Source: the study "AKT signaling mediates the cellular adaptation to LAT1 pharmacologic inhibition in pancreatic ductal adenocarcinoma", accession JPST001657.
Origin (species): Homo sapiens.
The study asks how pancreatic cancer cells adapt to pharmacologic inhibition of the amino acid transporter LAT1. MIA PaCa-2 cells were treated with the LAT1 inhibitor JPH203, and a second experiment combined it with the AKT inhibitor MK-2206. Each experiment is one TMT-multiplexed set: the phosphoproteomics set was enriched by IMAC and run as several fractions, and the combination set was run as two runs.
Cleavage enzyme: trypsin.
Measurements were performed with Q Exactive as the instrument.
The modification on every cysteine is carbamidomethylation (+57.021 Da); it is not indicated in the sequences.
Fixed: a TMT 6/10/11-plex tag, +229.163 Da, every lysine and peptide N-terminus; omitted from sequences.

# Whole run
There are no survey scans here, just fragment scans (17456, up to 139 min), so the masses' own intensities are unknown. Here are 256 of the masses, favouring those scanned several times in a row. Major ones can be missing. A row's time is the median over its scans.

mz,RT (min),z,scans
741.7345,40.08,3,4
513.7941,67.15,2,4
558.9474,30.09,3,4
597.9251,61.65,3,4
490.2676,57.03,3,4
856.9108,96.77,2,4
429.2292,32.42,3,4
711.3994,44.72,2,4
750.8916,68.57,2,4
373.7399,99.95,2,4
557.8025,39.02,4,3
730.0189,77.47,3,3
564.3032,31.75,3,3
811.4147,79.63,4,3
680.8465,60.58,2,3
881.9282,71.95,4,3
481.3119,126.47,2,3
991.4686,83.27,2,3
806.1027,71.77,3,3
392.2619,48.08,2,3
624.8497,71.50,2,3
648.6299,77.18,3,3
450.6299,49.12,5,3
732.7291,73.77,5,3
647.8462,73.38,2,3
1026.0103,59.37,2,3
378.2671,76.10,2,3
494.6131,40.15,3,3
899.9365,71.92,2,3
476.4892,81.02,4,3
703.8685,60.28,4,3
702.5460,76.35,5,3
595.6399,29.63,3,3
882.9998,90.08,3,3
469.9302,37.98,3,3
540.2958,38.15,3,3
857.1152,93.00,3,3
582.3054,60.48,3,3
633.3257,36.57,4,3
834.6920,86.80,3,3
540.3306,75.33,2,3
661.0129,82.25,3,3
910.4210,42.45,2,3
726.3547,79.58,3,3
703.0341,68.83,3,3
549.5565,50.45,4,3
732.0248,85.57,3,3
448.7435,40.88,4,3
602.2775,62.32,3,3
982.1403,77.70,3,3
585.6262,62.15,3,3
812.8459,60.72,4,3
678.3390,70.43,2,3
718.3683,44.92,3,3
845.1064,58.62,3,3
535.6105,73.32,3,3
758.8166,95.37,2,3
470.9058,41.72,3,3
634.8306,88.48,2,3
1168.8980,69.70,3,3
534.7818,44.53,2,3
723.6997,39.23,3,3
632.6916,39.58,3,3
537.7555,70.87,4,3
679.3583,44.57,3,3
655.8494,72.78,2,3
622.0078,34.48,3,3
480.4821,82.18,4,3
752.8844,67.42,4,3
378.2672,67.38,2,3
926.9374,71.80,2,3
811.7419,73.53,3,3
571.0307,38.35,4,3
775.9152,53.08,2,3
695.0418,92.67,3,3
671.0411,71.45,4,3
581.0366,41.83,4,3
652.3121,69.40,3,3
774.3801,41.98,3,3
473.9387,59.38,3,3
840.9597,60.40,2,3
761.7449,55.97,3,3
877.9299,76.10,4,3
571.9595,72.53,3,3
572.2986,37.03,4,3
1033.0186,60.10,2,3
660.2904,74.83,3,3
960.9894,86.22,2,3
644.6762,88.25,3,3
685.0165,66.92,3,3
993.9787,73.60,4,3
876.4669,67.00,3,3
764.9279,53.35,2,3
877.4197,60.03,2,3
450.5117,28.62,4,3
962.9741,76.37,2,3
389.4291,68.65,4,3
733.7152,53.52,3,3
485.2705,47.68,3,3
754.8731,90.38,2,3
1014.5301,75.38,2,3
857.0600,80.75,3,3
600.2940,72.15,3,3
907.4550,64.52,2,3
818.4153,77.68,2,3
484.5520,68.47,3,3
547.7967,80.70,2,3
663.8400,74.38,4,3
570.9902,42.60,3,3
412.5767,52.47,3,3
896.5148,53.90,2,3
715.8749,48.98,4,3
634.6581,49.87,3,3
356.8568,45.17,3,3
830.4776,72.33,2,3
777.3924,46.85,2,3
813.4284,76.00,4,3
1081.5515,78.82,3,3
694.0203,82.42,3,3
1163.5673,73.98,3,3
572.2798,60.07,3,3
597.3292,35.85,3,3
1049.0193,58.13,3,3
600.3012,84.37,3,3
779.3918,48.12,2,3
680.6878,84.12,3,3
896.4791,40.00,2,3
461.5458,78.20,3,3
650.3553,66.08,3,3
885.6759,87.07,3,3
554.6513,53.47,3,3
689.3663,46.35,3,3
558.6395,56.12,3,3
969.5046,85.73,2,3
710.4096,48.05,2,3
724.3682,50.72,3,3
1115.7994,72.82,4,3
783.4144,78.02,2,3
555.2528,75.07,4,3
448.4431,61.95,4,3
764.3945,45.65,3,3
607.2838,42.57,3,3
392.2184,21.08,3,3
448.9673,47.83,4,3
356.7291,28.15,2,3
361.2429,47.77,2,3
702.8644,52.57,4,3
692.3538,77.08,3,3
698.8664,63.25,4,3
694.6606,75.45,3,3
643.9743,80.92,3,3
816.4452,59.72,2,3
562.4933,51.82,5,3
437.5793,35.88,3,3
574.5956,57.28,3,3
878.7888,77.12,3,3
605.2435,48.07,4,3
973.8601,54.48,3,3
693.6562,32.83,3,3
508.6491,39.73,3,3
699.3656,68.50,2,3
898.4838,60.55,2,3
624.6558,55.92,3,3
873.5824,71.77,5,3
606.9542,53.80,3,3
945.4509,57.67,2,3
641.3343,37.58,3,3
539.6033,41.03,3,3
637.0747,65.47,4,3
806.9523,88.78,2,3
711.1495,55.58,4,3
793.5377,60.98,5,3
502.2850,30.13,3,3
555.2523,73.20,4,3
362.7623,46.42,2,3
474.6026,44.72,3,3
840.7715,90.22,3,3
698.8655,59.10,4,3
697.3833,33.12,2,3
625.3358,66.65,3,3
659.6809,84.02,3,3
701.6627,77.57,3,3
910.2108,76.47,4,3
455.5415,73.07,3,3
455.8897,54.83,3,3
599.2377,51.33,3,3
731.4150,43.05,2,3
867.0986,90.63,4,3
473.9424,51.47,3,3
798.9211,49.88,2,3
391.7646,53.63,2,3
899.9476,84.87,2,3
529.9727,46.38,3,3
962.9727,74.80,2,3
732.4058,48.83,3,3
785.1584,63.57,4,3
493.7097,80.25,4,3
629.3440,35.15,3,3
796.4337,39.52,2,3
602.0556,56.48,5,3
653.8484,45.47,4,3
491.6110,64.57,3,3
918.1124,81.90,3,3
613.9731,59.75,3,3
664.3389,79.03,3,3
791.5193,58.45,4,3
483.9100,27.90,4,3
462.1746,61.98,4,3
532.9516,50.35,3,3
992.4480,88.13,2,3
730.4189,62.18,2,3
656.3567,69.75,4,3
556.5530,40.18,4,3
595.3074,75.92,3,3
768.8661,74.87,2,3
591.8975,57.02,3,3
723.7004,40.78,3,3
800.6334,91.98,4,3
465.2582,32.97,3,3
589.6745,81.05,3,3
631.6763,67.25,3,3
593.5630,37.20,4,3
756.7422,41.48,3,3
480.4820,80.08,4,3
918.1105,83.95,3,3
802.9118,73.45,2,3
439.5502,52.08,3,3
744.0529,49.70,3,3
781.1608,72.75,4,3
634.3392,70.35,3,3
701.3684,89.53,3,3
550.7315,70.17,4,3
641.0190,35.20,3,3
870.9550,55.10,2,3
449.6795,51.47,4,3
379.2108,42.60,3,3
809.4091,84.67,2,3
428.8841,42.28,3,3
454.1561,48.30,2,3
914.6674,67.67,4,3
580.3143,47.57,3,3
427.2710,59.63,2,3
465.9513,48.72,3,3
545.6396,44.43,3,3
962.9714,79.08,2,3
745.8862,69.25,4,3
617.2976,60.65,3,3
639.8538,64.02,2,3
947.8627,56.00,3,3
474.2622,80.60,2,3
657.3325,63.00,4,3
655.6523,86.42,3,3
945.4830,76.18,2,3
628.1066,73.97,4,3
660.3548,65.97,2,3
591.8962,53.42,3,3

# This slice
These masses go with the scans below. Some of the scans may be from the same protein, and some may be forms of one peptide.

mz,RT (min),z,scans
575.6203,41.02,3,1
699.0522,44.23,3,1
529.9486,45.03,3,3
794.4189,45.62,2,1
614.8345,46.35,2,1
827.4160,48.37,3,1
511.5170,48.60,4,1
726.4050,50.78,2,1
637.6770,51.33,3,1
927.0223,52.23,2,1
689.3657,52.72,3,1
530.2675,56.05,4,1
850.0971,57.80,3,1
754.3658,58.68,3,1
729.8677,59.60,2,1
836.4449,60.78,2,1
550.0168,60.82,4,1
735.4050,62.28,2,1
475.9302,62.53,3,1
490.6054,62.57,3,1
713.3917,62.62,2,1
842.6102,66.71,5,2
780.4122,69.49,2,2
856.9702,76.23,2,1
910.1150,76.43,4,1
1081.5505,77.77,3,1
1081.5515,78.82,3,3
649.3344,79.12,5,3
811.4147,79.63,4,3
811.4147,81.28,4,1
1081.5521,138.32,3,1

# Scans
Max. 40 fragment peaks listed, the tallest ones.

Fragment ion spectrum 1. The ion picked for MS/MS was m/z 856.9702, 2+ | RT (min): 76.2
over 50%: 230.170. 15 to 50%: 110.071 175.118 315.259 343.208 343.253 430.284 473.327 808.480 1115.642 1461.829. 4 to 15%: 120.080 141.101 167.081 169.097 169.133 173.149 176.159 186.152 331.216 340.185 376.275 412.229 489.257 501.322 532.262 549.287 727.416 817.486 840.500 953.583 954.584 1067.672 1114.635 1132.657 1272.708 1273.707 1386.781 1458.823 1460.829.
What each peak is:
m/z 175.118: y1+
m/z 343.208: y3+
m/z 343.253: b1+
m/z 430.284: b2+
m/z 501.322: b3+
m/z 727.416: b5+
m/z 840.500: b6+
m/z 953.583: b7+
m/z 412.229: y4-H3PO4+
m/z 549.287: y5-H3PO4+
m/z 1114.635: y10-H3PO4+
m/z 1272.708: y12-H3PO4+
m/z 315.259: a1+
m/z 473.327: a3+
m/z 340.185: int. PEL
m/z 110.071: immonium H
m/z 230.170: cleaved tag
m/z 1273.707: y12-H3PO4+ M+1
Sequences that fit:
#1 ISAPELLLHS(ph)PAR: 0.99
Source protein: Zinc finger protein 318 (ZNF318, Q5VUA4)

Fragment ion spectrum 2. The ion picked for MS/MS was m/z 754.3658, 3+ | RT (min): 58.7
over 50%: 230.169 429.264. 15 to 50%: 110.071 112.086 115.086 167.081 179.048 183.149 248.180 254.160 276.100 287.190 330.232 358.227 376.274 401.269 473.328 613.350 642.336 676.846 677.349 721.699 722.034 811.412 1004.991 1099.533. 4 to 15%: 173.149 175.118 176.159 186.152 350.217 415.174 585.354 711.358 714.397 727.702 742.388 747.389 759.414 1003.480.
What each peak is:
m/z 179.048: y1+
m/z 276.100: y2+
m/z 642.336: y5+
m/z 1099.533: y9+
m/z 676.846: y11++
m/z 287.190: b1+
m/z 358.227: b2+
m/z 429.264: b3+
m/z 613.350: b5+
m/z 742.388: b6+
m/z 415.174: y3-NH3+
m/z 711.358: y12-H3PO4++
m/z 811.412: b7-H3PO4+
m/z 330.232: a2+
m/z 401.269: a3+
m/z 585.354: a5+
m/z 714.397: a6+
m/z 721.699: precursor-H3PO4+++
m/z 254.160: int. PR
m/z 112.086: immonium R-NH3
m/z 230.169: cleaved tag
m/z 677.349: y11++ M+1
m/z 722.034: precursor-H3PO4+++ M+1
Sequences that fit:
#1 GAAPSES(ph)PRPCSLPIRPC: 0.99
Source protein: Bcl-2-like protein 12 (BCL2L12, Q9HB09)

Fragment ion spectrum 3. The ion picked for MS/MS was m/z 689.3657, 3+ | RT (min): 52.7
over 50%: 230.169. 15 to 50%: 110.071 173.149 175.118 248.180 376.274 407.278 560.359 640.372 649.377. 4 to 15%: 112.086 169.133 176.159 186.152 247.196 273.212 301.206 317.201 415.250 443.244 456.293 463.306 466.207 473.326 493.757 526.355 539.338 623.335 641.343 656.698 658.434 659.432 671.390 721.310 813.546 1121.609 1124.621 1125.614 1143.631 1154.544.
What each peak is: no ion series assigned
Sequences that fit: no reliable match

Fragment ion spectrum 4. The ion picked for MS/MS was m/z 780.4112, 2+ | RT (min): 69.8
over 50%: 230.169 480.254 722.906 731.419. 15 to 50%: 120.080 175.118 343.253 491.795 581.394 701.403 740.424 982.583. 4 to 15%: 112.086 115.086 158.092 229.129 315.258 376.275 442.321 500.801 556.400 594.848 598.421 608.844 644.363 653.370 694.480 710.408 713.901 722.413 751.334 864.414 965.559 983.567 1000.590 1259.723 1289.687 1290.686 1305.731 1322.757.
What each peak is:
m/z 175.118: y1+
m/z 480.254: y4+
m/z 343.253: b1+
m/z 442.321: b2+
m/z 598.421: b3+
m/z 158.092: y1-NH3+
m/z 229.129: y2-NH3+
m/z 751.334: y7-H3PO4+
m/z 864.414: y8-H3PO4+
m/z 581.394: b3-NH3+
m/z 694.480: b4-NH3+
m/z 982.583: b7-H3PO4+
m/z 491.795: b7-H3PO4++
m/z 608.844: b9-H3PO4++
m/z 644.363: b10-H3PO4++
m/z 315.258: a1+
m/z 731.419: precursor-H3PO4++
m/z 112.086: immonium R-NH3
m/z 120.080: immonium F
m/z 230.169: cleaved tag
Sequences that fit:
#1 LVRLSS(ph)DSFAR: 0.60
#2 LVRLS(ph)SDSFAR: 0.35
#3 LVRLSSDS(ph)FAR: 0.05
Source protein: Bcl-2-like protein 12 (BCL2L12, Q9HB09)

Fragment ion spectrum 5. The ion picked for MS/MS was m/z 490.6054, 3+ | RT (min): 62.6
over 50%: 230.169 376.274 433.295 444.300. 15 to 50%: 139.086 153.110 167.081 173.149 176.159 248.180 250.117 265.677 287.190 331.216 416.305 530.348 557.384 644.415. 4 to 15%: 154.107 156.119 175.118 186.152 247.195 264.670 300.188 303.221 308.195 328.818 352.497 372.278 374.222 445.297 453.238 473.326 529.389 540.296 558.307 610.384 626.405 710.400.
What each peak is:
m/z 376.274: y1+
m/z 433.295: y2+
m/z 530.348: y3+
m/z 265.677: y3++
m/z 331.216: b1+
m/z 444.300: b2+
m/z 557.384: b3+
m/z 644.415: b4+
m/z 300.188: y4-H3PO4++
m/z 626.405: b4-H2O+
m/z 303.221: a1+
m/z 416.305: a2+
m/z 529.389: a3+
m/z 230.169: cleaved tag
Sequences that fit:
#1 TLLSES(ph)PGK: 0.99
Source protein: Endoribonuclease Dicer (DICER1, Q9UPY3)

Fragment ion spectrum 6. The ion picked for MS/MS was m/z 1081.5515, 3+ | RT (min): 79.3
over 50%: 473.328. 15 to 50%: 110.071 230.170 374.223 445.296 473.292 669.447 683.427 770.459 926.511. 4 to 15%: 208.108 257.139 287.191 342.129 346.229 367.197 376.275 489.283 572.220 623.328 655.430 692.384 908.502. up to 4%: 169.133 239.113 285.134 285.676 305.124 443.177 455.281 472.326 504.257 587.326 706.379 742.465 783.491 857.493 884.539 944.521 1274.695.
What each peak is:
m/z 376.275: y1+
m/z 473.328: y2+
m/z 669.447: y4+
m/z 783.491: y5+
m/z 884.539: y6+
m/z 287.191: b1+
m/z 374.223: b2+
m/z 473.292: b3+
m/z 683.427: b5+
m/z 770.459: b6+
m/z 857.493: b7+
m/z 944.521: b8+
m/z 455.281: b3-H2O+
m/z 926.511: b8-H2O+
m/z 346.229: a2+
m/z 445.296: a3+
m/z 655.430: a5+
m/z 742.465: a6+
m/z 239.113: int. TH
m/z 257.139: int. HF-CO
m/z 285.134: int. HF
m/z 342.129: int. PDE
m/z 367.197: int. PPAT
m/z 504.257: int. PPATH
m/z 110.071: immonium H
m/z 230.170: cleaved tag
Sequences that fit:
#1 GSVPLSSSPPATHFPDET(ph)EITNPVPK: 0.50
#2 GSVPLSSSPPAT(ph)HFPDETEITNPVPK: 0.25
#3 GSVPLSSS(ph)PPATHFPDETEITNPVPK: 0.10
Source protein: DNA topoisomerase 2-alpha (TOP2A, P11388)

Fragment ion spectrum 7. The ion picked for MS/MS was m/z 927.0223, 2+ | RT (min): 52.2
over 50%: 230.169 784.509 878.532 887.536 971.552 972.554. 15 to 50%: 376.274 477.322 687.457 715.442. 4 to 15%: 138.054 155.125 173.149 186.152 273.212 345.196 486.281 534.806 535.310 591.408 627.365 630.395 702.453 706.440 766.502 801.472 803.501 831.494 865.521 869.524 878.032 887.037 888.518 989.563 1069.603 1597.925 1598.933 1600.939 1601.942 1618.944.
What each peak is:
m/z 376.274: y1+
m/z 477.322: y2+
m/z 687.457: y4+
m/z 784.509: y5+
m/z 345.196: b1+
m/z 702.453: b2+
m/z 831.494: b3+
m/z 888.518: b4+
m/z 766.502: y5-H2O+
m/z 971.552: b5-H3PO4+
m/z 486.281: b5-H3PO4++
m/z 534.806: b6-H3PO4++
m/z 803.501: a3+
m/z 878.032: precursor-H3PO4++
m/z 230.169: cleaved tag
m/z 535.310: b6-H3PO4++ M+1
m/z 972.554: b5-H3PO4+ M+1
Sequences that fit:
#1 DKEGT(ph)PPLTK: 0.99
Source protein: Histone-lysine N-methyltransferase 2A (KMT2A, Q03164)

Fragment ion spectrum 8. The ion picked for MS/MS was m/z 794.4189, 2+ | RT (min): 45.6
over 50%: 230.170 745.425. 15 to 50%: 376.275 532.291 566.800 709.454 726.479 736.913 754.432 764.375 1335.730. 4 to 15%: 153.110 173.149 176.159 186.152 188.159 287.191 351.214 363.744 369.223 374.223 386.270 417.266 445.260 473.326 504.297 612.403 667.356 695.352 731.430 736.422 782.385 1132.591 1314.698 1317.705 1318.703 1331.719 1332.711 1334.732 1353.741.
What each peak is:
m/z 376.275: y1+
m/z 726.479: y4+
m/z 287.191: b1+
m/z 374.223: b2+
m/z 445.260: b3+
m/z 532.291: b4+
m/z 695.352: b5+
m/z 612.403: y3-NH3+
m/z 709.454: y4-NH3+
m/z 764.375: b6-H3PO4+
m/z 417.266: a3+
m/z 504.297: a4+
m/z 667.356: a5+
m/z 745.425: precursor-H3PO4++
m/z 351.214: int. PPR
m/z 230.170: cleaved tag
Sequences that fit:
#1 GSASYS(ph)PPRK: 0.99
Source protein: Protein POLR1D, isoform 2 (POLR1D, P0DPB5)

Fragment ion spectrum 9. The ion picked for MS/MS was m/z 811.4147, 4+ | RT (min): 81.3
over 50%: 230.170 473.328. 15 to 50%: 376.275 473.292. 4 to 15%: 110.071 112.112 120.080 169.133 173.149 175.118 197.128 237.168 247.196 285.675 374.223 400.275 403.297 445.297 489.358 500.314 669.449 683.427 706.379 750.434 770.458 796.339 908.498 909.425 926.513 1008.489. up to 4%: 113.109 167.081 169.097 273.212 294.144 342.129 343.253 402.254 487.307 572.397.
What each peak is:
m/z 376.275: y1+
m/z 473.328: y2+
m/z 237.168: y2++
m/z 572.397: y3+
m/z 669.449: y4+
m/z 374.223: b2+
m/z 473.292: b3+
m/z 683.427: b5+
m/z 770.458: b6+
m/z 926.513: b8-H3PO4+
m/z 445.297: a3+
m/z 169.097: int. PA
m/z 169.133: int. VP-CO
m/z 197.128: int. VP
m/z 342.129: int. PDE
m/z 110.071: immonium H
m/z 120.080: immonium F
m/z 230.170: cleaved tag
Sequences that fit:
#1 GSVPLSSS(ph)PPATHFPDETEITNPVPK: 0.55
#2 GSVPLSS(ph)SPPATHFPDETEITNPVPK: 0.15
#3 GSVPLSSSPPATHFPDETEIT(ph)NPVPK: 0.10
Source protein: DNA topoisomerase 2-alpha (TOP2A, P11388), if the peptide is right

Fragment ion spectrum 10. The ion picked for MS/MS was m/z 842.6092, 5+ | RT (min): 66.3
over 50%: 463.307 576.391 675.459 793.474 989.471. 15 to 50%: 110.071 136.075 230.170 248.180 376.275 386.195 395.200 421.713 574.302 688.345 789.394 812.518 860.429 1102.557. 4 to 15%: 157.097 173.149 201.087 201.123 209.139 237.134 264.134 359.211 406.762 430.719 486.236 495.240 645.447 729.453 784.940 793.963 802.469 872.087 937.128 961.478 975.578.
What each peak is:
m/z 376.275: y1+
m/z 463.307: y2+
m/z 576.391: y3+
m/z 675.459: y4+
m/z 812.518: y5+
m/z 406.762: y5++
m/z 975.578: y6+
m/z 359.211: b1+
m/z 574.302: b3+
m/z 688.345: b4+
m/z 789.394: b5+
m/z 860.429: b6+
m/z 989.471: b7+
m/z 1102.557: b8+
m/z 961.478: a7+
m/z 201.087: int. AE
m/z 201.123: int. IS
m/z 209.139: int. HV-CO
m/z 237.134: int. HV
m/z 110.071: immonium H
m/z 136.075: immonium Y
m/z 230.170: cleaved tag
Sequences that fit:
#1 ESQNTAEIIS(ph)PPSPDRPPHSQTSGSCYYHVISK picked at isotope +1: 0.40
#2 ESQNTAEIISPPS(ph)PDRPPHSQTSGSCYYHVISK picked at isotope +1: 0.25
#3 ESQNTAEIISPPSPDRPPHS(ph)QTSGSCYYHVISK picked at isotope +1: 0.05
#4 ESQNTAEIISPPSPDRPPHSQTS(ph)GSCYYHVISK picked at isotope +1: 0.05
Source protein: Histone-lysine N-methyltransferase 2A (KMT2A, Q03164), if the peptide is right

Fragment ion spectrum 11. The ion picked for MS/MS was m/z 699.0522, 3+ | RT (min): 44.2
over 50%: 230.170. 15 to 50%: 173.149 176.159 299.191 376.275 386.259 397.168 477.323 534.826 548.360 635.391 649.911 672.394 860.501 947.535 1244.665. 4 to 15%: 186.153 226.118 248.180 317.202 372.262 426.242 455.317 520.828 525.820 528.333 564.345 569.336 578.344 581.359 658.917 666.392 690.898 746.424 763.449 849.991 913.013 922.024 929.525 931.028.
What each peak is:
m/z 376.275: y1+
m/z 477.323: y2+
m/z 548.360: y3+
m/z 635.391: y4+
m/z 763.449: y5+
m/z 860.501: y6+
m/z 947.535: y7+
m/z 1244.665: y10+
m/z 849.991: y12++
m/z 397.168: b1+
m/z 426.242: b3++
m/z 746.424: y5-NH3+
m/z 929.525: y7-H2O+
m/z 525.820: b6-H3PO4++
m/z 569.336: b7-H3PO4++
m/z 666.392: precursor-H3PO4+++
m/z 230.170: cleaved tag
Sequences that fit:
#1 S(ph)PKPAESPQSATK: 0.99
Source protein: Zinc finger protein 318 (ZNF318, Q5VUA4)

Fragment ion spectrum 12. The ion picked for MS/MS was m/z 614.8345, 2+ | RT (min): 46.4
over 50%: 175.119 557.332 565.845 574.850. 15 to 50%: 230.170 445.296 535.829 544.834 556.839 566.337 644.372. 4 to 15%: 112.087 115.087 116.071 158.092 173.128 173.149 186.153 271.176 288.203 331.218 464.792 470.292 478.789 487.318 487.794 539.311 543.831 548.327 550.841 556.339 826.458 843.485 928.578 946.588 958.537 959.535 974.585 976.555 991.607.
What each peak is:
m/z 175.119: y1+
m/z 288.203: y2+
m/z 331.218: b1+
m/z 487.318: b2+
m/z 158.092: y1-NH3+
m/z 271.176: y2-NH3+
m/z 557.332: y5-H2O+
m/z 644.372: y6-H3PO4+
m/z 470.292: b2-NH3+
m/z 556.339: b3-H3PO4+
m/z 843.485: b6-H3PO4+
m/z 478.789: b7-H3PO4++
m/z 565.845: precursor-H3PO4++
m/z 112.087: immonium R-NH3
m/z 230.170: cleaved tag
Sequences that fit:
#1 TRS(ph)LSSLR: 0.45
#2 TRSLSS(ph)LR: 0.35
#3 TRSLS(ph)SLR: 0.15
Source protein: Protein furry homolog-like (FRYL, O94915)

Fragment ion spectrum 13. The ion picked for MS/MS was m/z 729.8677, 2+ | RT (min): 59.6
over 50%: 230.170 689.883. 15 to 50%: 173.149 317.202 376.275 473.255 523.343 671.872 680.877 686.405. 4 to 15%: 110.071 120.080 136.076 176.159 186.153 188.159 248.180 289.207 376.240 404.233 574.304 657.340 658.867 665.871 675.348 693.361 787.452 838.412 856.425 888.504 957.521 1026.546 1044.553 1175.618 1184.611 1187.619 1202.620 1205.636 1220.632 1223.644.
What each peak is:
m/z 376.275: y1+
m/z 523.343: y2+
m/z 686.405: y3+
m/z 787.452: y4+
m/z 888.504: y5+
m/z 317.202: b1+
m/z 404.233: b2+
m/z 957.521: y6-H3PO4+
m/z 1044.553: y7-H3PO4+
m/z 473.255: b3-H3PO4+
m/z 574.304: b4-H3PO4+
m/z 675.348: b5-H3PO4+
m/z 838.412: b6-H3PO4+
m/z 289.207: a1+
m/z 376.240: a2+
m/z 680.877: precursor-H3PO4++
m/z 120.080: immonium F
m/z 136.076: immonium Y
m/z 230.170: cleaved tag
Sequences that fit:
#1 SSS(ph)TTYFK: 0.95
Source protein: Adhesion G-protein coupled receptor G6 (ADGRG6, Q86SQ4)

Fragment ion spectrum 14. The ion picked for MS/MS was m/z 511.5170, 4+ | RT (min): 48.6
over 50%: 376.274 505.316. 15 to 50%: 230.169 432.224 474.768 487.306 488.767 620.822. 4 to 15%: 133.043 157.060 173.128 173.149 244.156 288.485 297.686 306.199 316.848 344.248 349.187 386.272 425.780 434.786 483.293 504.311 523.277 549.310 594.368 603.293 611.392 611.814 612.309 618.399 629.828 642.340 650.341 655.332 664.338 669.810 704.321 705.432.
What each peak is:
m/z 376.274: y1+
m/z 505.316: y2+
m/z 618.399: y3+
m/z 705.432: y4+
m/z 386.272: b1+
m/z 432.224: b5++
m/z 288.485: b5+++
m/z 488.767: b6++
m/z 669.810: b9++
m/z 487.306: y2-H2O+
m/z 244.156: y2-H2O++
m/z 611.392: b3-H3PO4+
m/z 306.199: b3-H3PO4++
m/z 603.293: b8-H2O++
m/z 620.822: b9-H3PO4++
m/z 664.338: b10-H3PO4++
m/z 704.321: b10-H2O++
m/z 133.043: immonium C(cam)
m/z 230.169: cleaved tag
Sequences that fit:
#1 RRS(ph)PGLCSDSLEK: 0.99
Source protein: Zinc finger protein 318 (ZNF318, Q5VUA4)

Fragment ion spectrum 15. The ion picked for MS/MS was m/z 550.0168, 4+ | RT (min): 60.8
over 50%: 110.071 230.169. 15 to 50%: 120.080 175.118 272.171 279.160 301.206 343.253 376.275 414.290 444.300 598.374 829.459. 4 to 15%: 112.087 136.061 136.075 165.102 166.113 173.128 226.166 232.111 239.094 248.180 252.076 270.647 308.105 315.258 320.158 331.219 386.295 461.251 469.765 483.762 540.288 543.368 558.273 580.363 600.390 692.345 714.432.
What each peak is:
m/z 175.118: y1+
m/z 331.219: y2+
m/z 166.113: y2++
m/z 279.160: y4++
m/z 343.253: b1+
m/z 444.300: b2+
m/z 543.368: b3+
m/z 600.390: b4+
m/z 714.432: b5+
m/z 829.459: b6+
m/z 483.762: b7++
m/z 540.288: y4-NH3+
m/z 270.647: y4-NH3++
m/z 315.258: a1+
m/z 308.105: int. FC
m/z 110.071: immonium H
m/z 112.087: immonium R-NH3
m/z 120.080: immonium F
m/z 230.169: cleaved tag
Sequences that fit:
#1 ITVGNDHFCVST(ph)PERR: 0.70
#2 ITVGNDHFCVS(ph)TPERR: 0.30
Source protein: Zinc finger protein 318 (ZNF318, Q5VUA4)

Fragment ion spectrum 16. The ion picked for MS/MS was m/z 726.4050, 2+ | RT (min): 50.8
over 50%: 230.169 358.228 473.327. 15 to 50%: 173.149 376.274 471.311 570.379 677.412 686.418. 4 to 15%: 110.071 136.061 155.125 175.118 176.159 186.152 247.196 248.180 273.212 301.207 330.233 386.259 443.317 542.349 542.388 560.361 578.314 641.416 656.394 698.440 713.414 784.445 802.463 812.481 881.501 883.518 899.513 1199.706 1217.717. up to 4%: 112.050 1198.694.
What each peak is:
m/z 376.274: y1+
m/z 473.327: y2+
m/z 358.228: b1+
m/z 471.311: b2+
m/z 570.379: b3+
m/z 641.416: b4+
m/z 698.440: b5+
m/z 812.481: b6+
m/z 542.349: y3-H3PO4+
m/z 656.394: y4-H3PO4+
m/z 713.414: y5-H3PO4+
m/z 784.445: y6-H3PO4+
m/z 883.518: y7-H3PO4+
m/z 881.501: b7-H3PO4+
m/z 330.233: a1+
m/z 443.317: a2+
m/z 542.388: a3+
m/z 677.412: precursor-H3PO4++
m/z 230.169: cleaved tag
Sequences that fit:
#1 QLVAGNS(ph)PK: 0.99
Source protein: Ribosomal RNA processing protein 36 homolog (RRP36, Q96EU6)

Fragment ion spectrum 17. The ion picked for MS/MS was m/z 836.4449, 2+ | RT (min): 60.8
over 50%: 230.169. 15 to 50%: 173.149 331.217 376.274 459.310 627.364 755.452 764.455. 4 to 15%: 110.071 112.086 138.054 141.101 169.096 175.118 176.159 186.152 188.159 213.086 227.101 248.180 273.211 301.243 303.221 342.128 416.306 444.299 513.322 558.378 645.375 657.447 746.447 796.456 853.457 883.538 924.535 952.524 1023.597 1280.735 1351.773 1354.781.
What each peak is: no ion series assigned
Sequences that fit: no confident match

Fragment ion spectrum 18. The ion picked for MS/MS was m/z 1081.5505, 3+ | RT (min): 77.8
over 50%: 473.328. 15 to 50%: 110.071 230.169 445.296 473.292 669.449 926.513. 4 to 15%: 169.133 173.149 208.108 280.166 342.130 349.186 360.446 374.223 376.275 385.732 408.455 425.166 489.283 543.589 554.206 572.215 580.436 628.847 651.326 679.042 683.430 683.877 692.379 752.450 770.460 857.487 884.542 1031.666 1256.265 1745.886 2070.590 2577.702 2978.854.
What each peak is:
m/z 376.275: y1+
m/z 473.328: y2+
m/z 669.449: y4+
m/z 884.542: y6+
m/z 374.223: b2+
m/z 473.292: b3+
m/z 683.430: b5+
m/z 770.460: b6+
m/z 857.487: b7+
m/z 752.450: b6-H2O+
m/z 926.513: b8-H3PO4+
m/z 445.296: a3+
m/z 342.130: int. PDE
m/z 651.326: int. PPATHF
m/z 110.071: immonium H
m/z 230.169: cleaved tag
Sequences that fit:
#1 GSVPLSSS(ph)PPATHFPDETEITNPVPK: 0.75
#2 GSVPLSSSPPATHFPDET(ph)EITNPVPK: 0.05
#3 GSVPLSSSPPAT(ph)HFPDETEITNPVPK: 0.05
Source protein: DNA topoisomerase 2-alpha (TOP2A, P11388)

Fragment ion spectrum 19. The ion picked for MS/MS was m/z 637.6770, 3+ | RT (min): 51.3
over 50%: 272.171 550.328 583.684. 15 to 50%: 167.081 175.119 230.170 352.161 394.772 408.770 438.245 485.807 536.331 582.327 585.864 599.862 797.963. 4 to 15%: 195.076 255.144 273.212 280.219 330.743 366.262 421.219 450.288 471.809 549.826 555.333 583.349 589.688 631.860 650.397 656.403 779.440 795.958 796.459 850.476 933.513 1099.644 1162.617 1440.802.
What each peak is:
m/z 175.119: y1+
m/z 272.171: y2+
m/z 408.770: b3++
m/z 582.327: b6++
m/z 631.860: b7++
m/z 255.144: y2-NH3+
m/z 438.245: y4-H3PO4+
m/z 650.397: y6-H3PO4+
m/z 779.440: y7-H3PO4+
m/z 850.476: y8-H3PO4+
m/z 1099.644: b6-CH4SO+
m/z 230.170: cleaved tag
Sequences that fit:
#1 KTQM(ox)AEVLPS(ph)PR: 0.99
Source protein: DNA topoisomerase 2-alpha (TOP2A, P11388)

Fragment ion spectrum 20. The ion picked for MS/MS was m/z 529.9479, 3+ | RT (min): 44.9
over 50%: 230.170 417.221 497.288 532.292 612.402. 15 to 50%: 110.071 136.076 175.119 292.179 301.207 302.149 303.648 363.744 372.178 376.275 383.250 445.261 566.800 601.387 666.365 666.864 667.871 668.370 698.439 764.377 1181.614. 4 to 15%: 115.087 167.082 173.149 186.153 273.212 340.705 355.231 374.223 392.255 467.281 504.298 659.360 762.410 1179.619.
Same neutral mass as scan 8, in a different charge state. Shared peaks include scan 8's b2+, b3+, b4+ and y1+.
What each peak is:
m/z 376.275: y1+
m/z 363.744: y4++
m/z 374.223: b2+
m/z 445.261: b3+
m/z 532.292: b4+
m/z 612.402: y3-NH3+
m/z 355.231: y4-NH3++
m/z 764.377: b6-H3PO4+
m/z 504.298: a4+
m/z 497.288: precursor-H3PO4+++
m/z 136.076: immonium Y
m/z 230.170: cleaved tag
Sequences that fit:
#1 GSASYS(ph)PPRK: 0.95
Source protein: Protein POLR1D, isoform 2 (POLR1D, P0DPB5)

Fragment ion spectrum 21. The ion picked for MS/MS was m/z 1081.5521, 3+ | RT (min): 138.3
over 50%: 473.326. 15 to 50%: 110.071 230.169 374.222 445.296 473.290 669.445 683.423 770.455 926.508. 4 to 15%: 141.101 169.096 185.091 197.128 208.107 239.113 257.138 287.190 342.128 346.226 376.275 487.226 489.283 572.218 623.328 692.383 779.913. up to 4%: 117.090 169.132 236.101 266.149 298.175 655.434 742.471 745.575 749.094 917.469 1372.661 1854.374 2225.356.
What each peak is:
m/z 376.275: y1+
m/z 473.326: y2+
m/z 669.445: y4+
m/z 287.190: b1+
m/z 374.222: b2+
m/z 473.290: b3+
m/z 683.423: b5+
m/z 770.455: b6+
m/z 926.508: b8-H3PO4+
m/z 1372.661: b12-H2O+
m/z 346.226: a2+
m/z 445.296: a3+
m/z 655.434: a5+
m/z 141.101: int. PA-CO
m/z 169.096: int. PA
m/z 169.132: int. VP-CO
m/z 197.128: int. VP
m/z 239.113: int. TH
m/z 266.149: int. PPA
m/z 298.175: int. PLS
m/z 342.128: int. PDE
m/z 572.218: int. PDETE
m/z 110.071: immonium H
m/z 230.169: cleaved tag
Sequences that fit:
#1 GSVPLSSS(ph)PPATHFPDETEITNPVPK: 0.65
#2 GSVPLSS(ph)SPPATHFPDETEITNPVPK: 0.15
Source protein: DNA topoisomerase 2-alpha (TOP2A, P11388), if the peptide is right

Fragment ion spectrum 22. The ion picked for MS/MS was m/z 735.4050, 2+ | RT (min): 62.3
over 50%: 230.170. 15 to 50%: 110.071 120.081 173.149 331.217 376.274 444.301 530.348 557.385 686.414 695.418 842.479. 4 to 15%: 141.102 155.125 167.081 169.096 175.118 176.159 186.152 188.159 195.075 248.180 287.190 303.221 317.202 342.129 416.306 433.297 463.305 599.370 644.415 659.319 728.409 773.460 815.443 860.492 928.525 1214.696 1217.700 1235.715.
The same neutral mass as scan 5, in a different charge state and at about the same time. Recurring here: that scan's b1+, b2+, b3+, b4+, y1+, y2+ and y3+.
What each peak is:
m/z 376.274: y1+
m/z 433.297: y2+
m/z 530.348: y3+
m/z 331.217: b1+
m/z 444.301: b2+
m/z 557.385: b3+
m/z 644.415: b4+
m/z 773.460: b5+
m/z 599.370: y4-H3PO4+
m/z 728.409: y5-H3PO4+
m/z 815.443: y6-H3PO4+
m/z 928.525: y7-H3PO4+
m/z 842.479: b6-H3PO4+
m/z 303.221: a1+
m/z 416.306: a2+
m/z 686.414: precursor-H3PO4++
m/z 230.170: cleaved tag
Sequences that fit:
#1 TLLSES(ph)PGK: 0.99
Source protein: Endoribonuclease Dicer (DICER1, Q9UPY3)

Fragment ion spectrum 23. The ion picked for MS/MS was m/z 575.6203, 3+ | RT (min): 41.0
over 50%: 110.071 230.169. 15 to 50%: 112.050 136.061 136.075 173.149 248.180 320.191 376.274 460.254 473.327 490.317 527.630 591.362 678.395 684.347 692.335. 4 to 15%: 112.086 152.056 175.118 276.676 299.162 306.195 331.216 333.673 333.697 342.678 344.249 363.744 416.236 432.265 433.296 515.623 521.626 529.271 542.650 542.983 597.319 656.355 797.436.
What each peak is:
m/z 376.274: y1+
m/z 433.296: y2+
m/z 490.317: y3+
m/z 591.362: y4+
m/z 678.395: y5+
m/z 276.676: b3-H3PO4++
m/z 320.191: b4-H3PO4++
m/z 112.086: immonium R-NH3
m/z 136.075: immonium Y
m/z 230.169: cleaved tag
Sequences that fit:
#1 RPS(ph)SM(ox)YSTGGK: 0.85
#2 RPSS(ph)M(ox)YSTGGK: 0.15
Source protein: Tripartite motif-containing protein 3 (TRIM3, O75382)

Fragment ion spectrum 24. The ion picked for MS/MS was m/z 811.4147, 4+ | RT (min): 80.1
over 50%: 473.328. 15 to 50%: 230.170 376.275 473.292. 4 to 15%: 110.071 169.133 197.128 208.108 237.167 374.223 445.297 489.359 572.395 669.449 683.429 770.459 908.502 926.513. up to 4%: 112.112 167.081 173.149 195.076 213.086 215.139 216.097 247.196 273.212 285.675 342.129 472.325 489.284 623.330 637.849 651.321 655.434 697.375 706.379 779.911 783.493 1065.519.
What each peak is:
m/z 376.275: y1+
m/z 473.328: y2+
m/z 237.167: y2++
m/z 572.395: y3+
m/z 669.449: y4+
m/z 783.493: y5+
m/z 374.223: b2+
m/z 473.292: b3+
m/z 683.429: b5+
m/z 770.459: b6+
m/z 926.513: b8-H3PO4+
m/z 445.297: a3+
m/z 655.434: a5+
m/z 169.133: int. VP-CO
m/z 197.128: int. VP
m/z 213.086: int. PD
m/z 215.139: int. IT
m/z 216.097: int. TN
m/z 342.129: int. PDE
m/z 651.321: int. PPATHF
m/z 110.071: immonium H
m/z 230.170: cleaved tag
Sequences that fit:
#1 GSVPLSSS(ph)PPATHFPDETEITNPVPK: 0.60
#2 GSVPLSS(ph)SPPATHFPDETEITNPVPK: 0.15
#3 GSVPLSSSPPATHFPDET(ph)EITNPVPK: 0.05
#4 GSVPLSSSPPATHFPDETEIT(ph)NPVPK: 0.05
Source protein: DNA topoisomerase 2-alpha (TOP2A, P11388)

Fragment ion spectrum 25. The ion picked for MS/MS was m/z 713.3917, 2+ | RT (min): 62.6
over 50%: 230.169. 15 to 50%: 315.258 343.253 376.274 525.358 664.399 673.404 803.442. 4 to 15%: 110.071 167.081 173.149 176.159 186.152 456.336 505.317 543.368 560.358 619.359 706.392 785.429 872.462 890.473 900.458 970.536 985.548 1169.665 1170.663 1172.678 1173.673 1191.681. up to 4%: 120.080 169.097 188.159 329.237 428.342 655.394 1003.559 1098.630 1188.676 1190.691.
What each peak is:
m/z 376.274: y1+
m/z 505.317: y2+
m/z 619.359: y3+
m/z 706.392: y4+
m/z 803.442: y5+
m/z 343.253: b1+
m/z 456.336: b2+
m/z 785.429: y5-H2O+
m/z 872.462: y6-H3PO4+
m/z 985.548: y7-H3PO4+
m/z 525.358: b3-H3PO4+
m/z 315.258: a1+
m/z 428.342: a2+
m/z 664.399: precursor-H3PO4++
m/z 230.169: cleaved tag
Sequences that fit:
#1 LLS(ph)PSNEK: 0.98
Source protein: Ubiquitin carboxyl-terminal hydrolase 10 (USP10, Q14694)

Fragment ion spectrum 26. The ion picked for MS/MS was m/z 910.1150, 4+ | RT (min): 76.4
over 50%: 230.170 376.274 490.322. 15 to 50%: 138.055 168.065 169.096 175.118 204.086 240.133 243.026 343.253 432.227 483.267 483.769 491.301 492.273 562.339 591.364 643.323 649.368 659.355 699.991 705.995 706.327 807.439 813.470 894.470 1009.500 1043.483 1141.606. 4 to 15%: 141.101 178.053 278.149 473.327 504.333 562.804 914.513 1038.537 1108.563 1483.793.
What each peak is: no ion series assigned
Sequences that fit: not identified

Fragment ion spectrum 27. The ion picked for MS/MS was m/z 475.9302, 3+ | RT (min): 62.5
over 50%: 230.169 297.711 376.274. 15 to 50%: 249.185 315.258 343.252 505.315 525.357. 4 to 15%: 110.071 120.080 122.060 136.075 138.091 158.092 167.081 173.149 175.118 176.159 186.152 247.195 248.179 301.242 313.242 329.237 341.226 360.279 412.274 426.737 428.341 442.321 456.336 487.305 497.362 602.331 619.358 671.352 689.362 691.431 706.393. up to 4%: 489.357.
The same neutral mass as scan 25, at another charge and at about the same time. The peaks in common include scan 25's b1+, b2+, y1+, y2+, y3+ and y4+.
What each peak is:
m/z 376.274: y1+
m/z 505.315: y2+
m/z 619.358: y3+
m/z 706.393: y4+
m/z 343.252: b1+
m/z 456.336: b2+
m/z 487.305: y2-H2O+
m/z 602.331: y3-NH3+
m/z 689.362: y4-NH3+
m/z 525.357: b3-H3PO4+
m/z 315.258: a1+
m/z 428.341: a2+
m/z 230.169: cleaved tag
Sequences that fit:
#1 LLS(ph)PSNEK: 0.99
Source protein: Ubiquitin carboxyl-terminal hydrolase 10 (USP10, Q14694)

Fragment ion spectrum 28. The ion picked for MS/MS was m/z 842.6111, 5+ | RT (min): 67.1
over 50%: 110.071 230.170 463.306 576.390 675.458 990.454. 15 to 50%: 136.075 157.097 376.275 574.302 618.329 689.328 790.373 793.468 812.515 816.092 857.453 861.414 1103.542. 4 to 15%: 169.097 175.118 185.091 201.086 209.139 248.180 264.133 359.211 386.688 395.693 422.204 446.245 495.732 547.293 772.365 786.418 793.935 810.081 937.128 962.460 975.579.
What each peak is:
m/z 376.275: y1+
m/z 463.306: y2+
m/z 576.390: y3+
m/z 675.458: y4+
m/z 812.515: y5+
m/z 975.579: y6+
m/z 359.211: b1+
m/z 446.245: b2+
m/z 574.302: b3+
m/z 689.328: b4+
m/z 790.373: b5+
m/z 861.414: b6+
m/z 990.454: b7+
m/z 1103.542: b8+
m/z 772.365: b5-H2O+
m/z 962.460: a7+
m/z 157.097: int. PS-CO
m/z 185.091: int. PS
m/z 201.086: int. AE
m/z 110.071: immonium H
m/z 136.075: immonium Y
m/z 230.170: cleaved tag
Sequences that fit:
#1 ESQN(deam)TAEIIS(ph)PPSPDRPPHSQTSGSCYYHVISK: 0.90
Source protein: Histone-lysine N-methyltransferase 2A (KMT2A, Q03164)

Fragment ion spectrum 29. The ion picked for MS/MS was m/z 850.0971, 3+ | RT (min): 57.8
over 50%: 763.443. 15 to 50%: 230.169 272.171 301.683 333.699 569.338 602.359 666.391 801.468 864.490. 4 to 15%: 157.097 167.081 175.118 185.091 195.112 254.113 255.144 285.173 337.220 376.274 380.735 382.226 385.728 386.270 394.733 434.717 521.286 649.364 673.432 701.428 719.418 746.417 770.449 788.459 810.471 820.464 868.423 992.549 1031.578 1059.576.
What each peak is:
m/z 175.118: y1+
m/z 272.171: y2+
m/z 569.338: y5+
m/z 285.173: y5++
m/z 666.391: y6+
m/z 333.699: y6++
m/z 763.443: y7+
m/z 382.226: y7++
m/z 864.490: y8+
m/z 992.549: y9+
m/z 386.270: b1+
m/z 255.144: y2-NH3+
m/z 649.364: y6-NH3+
m/z 746.417: y7-NH3+
m/z 602.359: b3-H3PO4+
m/z 301.683: b3-H3PO4++
m/z 701.428: b4-H3PO4+
m/z 788.459: b5-H3PO4+
m/z 868.423: b5-H2O+
m/z 394.733: b5-H3PO4++
m/z 434.717: b5-H2O++
m/z 1059.576: b8-H3PO4+
m/z 157.097: int. SP-CO
m/z 167.081: int. SP-H2O
m/z 185.091: int. SP
m/z 195.112: int. PP
m/z 230.169: cleaved tag
Sequences that fit:
#1 RFS(ph)VSPSSPSSQQTPPPVTPR: 0.98
Source protein: Dedicator of cytokinesis protein 1 (DOCK1, Q14185)

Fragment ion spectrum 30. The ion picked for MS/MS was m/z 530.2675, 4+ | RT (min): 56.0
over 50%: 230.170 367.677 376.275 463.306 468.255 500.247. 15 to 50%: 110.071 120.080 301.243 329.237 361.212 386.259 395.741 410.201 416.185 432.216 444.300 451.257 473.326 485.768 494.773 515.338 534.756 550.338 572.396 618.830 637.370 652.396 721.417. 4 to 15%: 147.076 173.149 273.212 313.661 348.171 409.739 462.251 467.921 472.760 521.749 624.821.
What each peak is:
m/z 376.275: y1+
m/z 463.306: y2+
m/z 550.338: y3+
m/z 637.370: y4+
m/z 444.300: b2+
m/z 515.338: b3+
m/z 652.396: b4+
m/z 410.201: b5++
m/z 721.417: b5-H3PO4+
m/z 361.212: b5-H3PO4++
m/z 409.739: b6-H3PO4++
m/z 500.247: b7-H2O++
m/z 110.071: immonium H
m/z 120.080: immonium F
m/z 230.170: cleaved tag
Sequences that fit:
#1 TIAHS(ph)PTSFTESSSK: 0.99
Source protein: Histone-lysine N-methyltransferase 2A (KMT2A, Q03164)

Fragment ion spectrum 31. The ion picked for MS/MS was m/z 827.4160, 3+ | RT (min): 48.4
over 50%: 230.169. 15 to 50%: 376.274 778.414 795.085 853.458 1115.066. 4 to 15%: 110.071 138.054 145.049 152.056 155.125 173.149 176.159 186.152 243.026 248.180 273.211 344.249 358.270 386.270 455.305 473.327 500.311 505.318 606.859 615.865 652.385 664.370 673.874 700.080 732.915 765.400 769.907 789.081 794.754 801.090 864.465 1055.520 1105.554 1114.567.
What each peak is:
m/z 376.274: y1+
m/z 505.318: y2+
m/z 652.385: y3+
m/z 853.458: y5+
m/z 1055.520: y7+
m/z 386.270: b1+
m/z 455.305: b4-H3PO4++
m/z 606.859: b7-H3PO4++
m/z 664.370: b8-H3PO4++
m/z 765.400: b10-H3PO4++
m/z 794.754: precursor-H3PO4+++
m/z 230.169: cleaved tag
m/z 795.085: precursor-H3PO4+++ M+1
Sequences that fit:
#1 RKPS(ph)TSDDSDSNFEK: 0.90
#2 RKPSTS(ph)DDSDSNFEK: 0.05
Source protein: DNA topoisomerase 2-alpha (TOP2A, P11388)

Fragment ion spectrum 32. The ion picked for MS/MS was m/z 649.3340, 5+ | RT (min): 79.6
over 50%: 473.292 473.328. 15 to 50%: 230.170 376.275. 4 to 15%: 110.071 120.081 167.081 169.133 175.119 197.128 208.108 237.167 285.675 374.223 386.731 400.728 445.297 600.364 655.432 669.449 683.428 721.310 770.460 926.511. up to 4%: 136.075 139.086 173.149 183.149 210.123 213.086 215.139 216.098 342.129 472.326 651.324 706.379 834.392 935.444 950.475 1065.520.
What each peak is:
m/z 376.275: y1+
m/z 473.328: y2+
m/z 237.167: y2++
m/z 669.449: y4+
m/z 374.223: b2+
m/z 473.292: b3+
m/z 683.428: b5+
m/z 770.460: b6+
m/z 926.511: b8-H3PO4+
m/z 445.297: a3+
m/z 655.432: a5+
m/z 169.133: int. VP-CO
m/z 197.128: int. VP
m/z 213.086: int. PD
m/z 215.139: int. IT
m/z 216.098: int. TN
m/z 342.129: int. PDE
m/z 651.324: int. PPATHF
m/z 110.071: immonium H
m/z 120.081: immonium F
m/z 230.170: cleaved tag
Sequences that fit:
#1 GSVPLSSS(ph)PPATHFPDETEITNPVPK: 0.55
#2 GSVPLSS(ph)SPPATHFPDETEITNPVPK: 0.15
#3 GSVPLSSSPPATHFPDETEIT(ph)NPVPK: 0.10
Source protein: DNA topoisomerase 2-alpha (TOP2A, P11388), if the peptide is right

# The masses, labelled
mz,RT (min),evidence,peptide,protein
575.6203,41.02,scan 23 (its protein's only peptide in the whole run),RPS(ph)SM(ox)YSTGGK (site uncertain),TRIM3 (rests on one peptide)
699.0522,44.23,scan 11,S(ph)PKPAESPQSATK,ZNF318
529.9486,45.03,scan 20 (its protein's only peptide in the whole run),GSASYS(ph)PPRK,POLR1D (rests on one peptide)
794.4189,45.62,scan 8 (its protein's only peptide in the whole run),GSASYS(ph)PPRK,POLR1D (rests on one peptide)
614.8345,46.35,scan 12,TRS(ph)LSSLR (site uncertain),FRYL
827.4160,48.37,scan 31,RKPS(ph)TSDDSDSNFEK (site uncertain),TOP2A
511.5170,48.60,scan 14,RRS(ph)PGLCSDSLEK,ZNF318
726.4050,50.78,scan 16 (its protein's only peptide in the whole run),QLVAGNS(ph)PK,RRP36 (rests on one peptide)
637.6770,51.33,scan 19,KTQM(ox)AEVLPS(ph)PR,TOP2A
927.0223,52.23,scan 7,DKEGT(ph)PPLTK,KMT2A
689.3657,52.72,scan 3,unknown,-
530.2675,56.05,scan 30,TIAHS(ph)PTSFTESSSK,KMT2A
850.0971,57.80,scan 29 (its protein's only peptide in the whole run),RFS(ph)VSPSSPSSQQTPPPVTPR,DOCK1 (rests on one peptide)
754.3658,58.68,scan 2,GAAPSES(ph)PRPCSLPIRPC,BCL2L12
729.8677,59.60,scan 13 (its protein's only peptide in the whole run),SSS(ph)TTYFK,ADGRG6 (rests on one peptide)
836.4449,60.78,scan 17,unknown,-
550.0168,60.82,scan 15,ITVGNDHFCVST(ph)PERR (site uncertain),ZNF318
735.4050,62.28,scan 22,TLLSES(ph)PGK,DICER1
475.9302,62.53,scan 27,LLS(ph)PSNEK,USP10
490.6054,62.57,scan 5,TLLSES(ph)PGK,DICER1
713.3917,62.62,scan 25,LLS(ph)PSNEK,USP10
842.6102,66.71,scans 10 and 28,ESQN(deam)TAEIIS(ph)PPSPDRPPHSQTSGSCYYHVISK,KMT2A
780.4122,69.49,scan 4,LVRLSS(ph)DSFAR (site uncertain),BCL2L12
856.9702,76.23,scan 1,ISAPELLLHS(ph)PAR,ZNF318
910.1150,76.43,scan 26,unknown,-
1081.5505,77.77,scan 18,GSVPLSSS(ph)PPATHFPDETEITNPVPK (site uncertain),TOP2A
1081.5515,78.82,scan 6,GSVPLSSSPPATHFPDET(ph)EITNPVPK (site uncertain),TOP2A
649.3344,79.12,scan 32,GSVPLSSS(ph)PPATHFPDETEITNPVPK (uncertain),"TOP2A, if the peptide is right"
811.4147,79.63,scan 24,GSVPLSSS(ph)PPATHFPDETEITNPVPK (site uncertain),TOP2A
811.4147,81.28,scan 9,GSVPLSSS(ph)PPATHFPDETEITNPVPK (uncertain),"TOP2A, if the peptide is right"
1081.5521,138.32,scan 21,GSVPLSSS(ph)PPATHFPDETEITNPVPK (uncertain),"TOP2A, if the peptide is right"

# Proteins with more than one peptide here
- Scans 1, 11, 14 and 15: 4 peptides of Zinc finger protein 318 (ZNF318, Q5VUA4). These scans cover residues 134-146, 150-165, 1037-1049 and 1887-1899 of its 2279 residues.
- Scans 2 and 4: 2 peptides of Bcl-2-like protein 12 (BCL2L12, Q9HB09). These scans cover residues 61-78 and 154-164 of its 250 residues.
- Scans 6, 18, 19, 24 and 31: 3 peptides of DNA topoisomerase 2-alpha (TOP2A, P11388). These scans cover residues 1204-1215, 1386-1411 and 1466-1480 of its 1531 residues. Scans 9, 21 and 32 may belong here too.
- Scans 7, 28 and 30: 3 peptides of Histone-lysine N-methyltransferase 2A (KMT2A, Q03164). These scans cover residues 333-342 and 2094-2141 of its 3969 residues. Scan 10 may belong here too.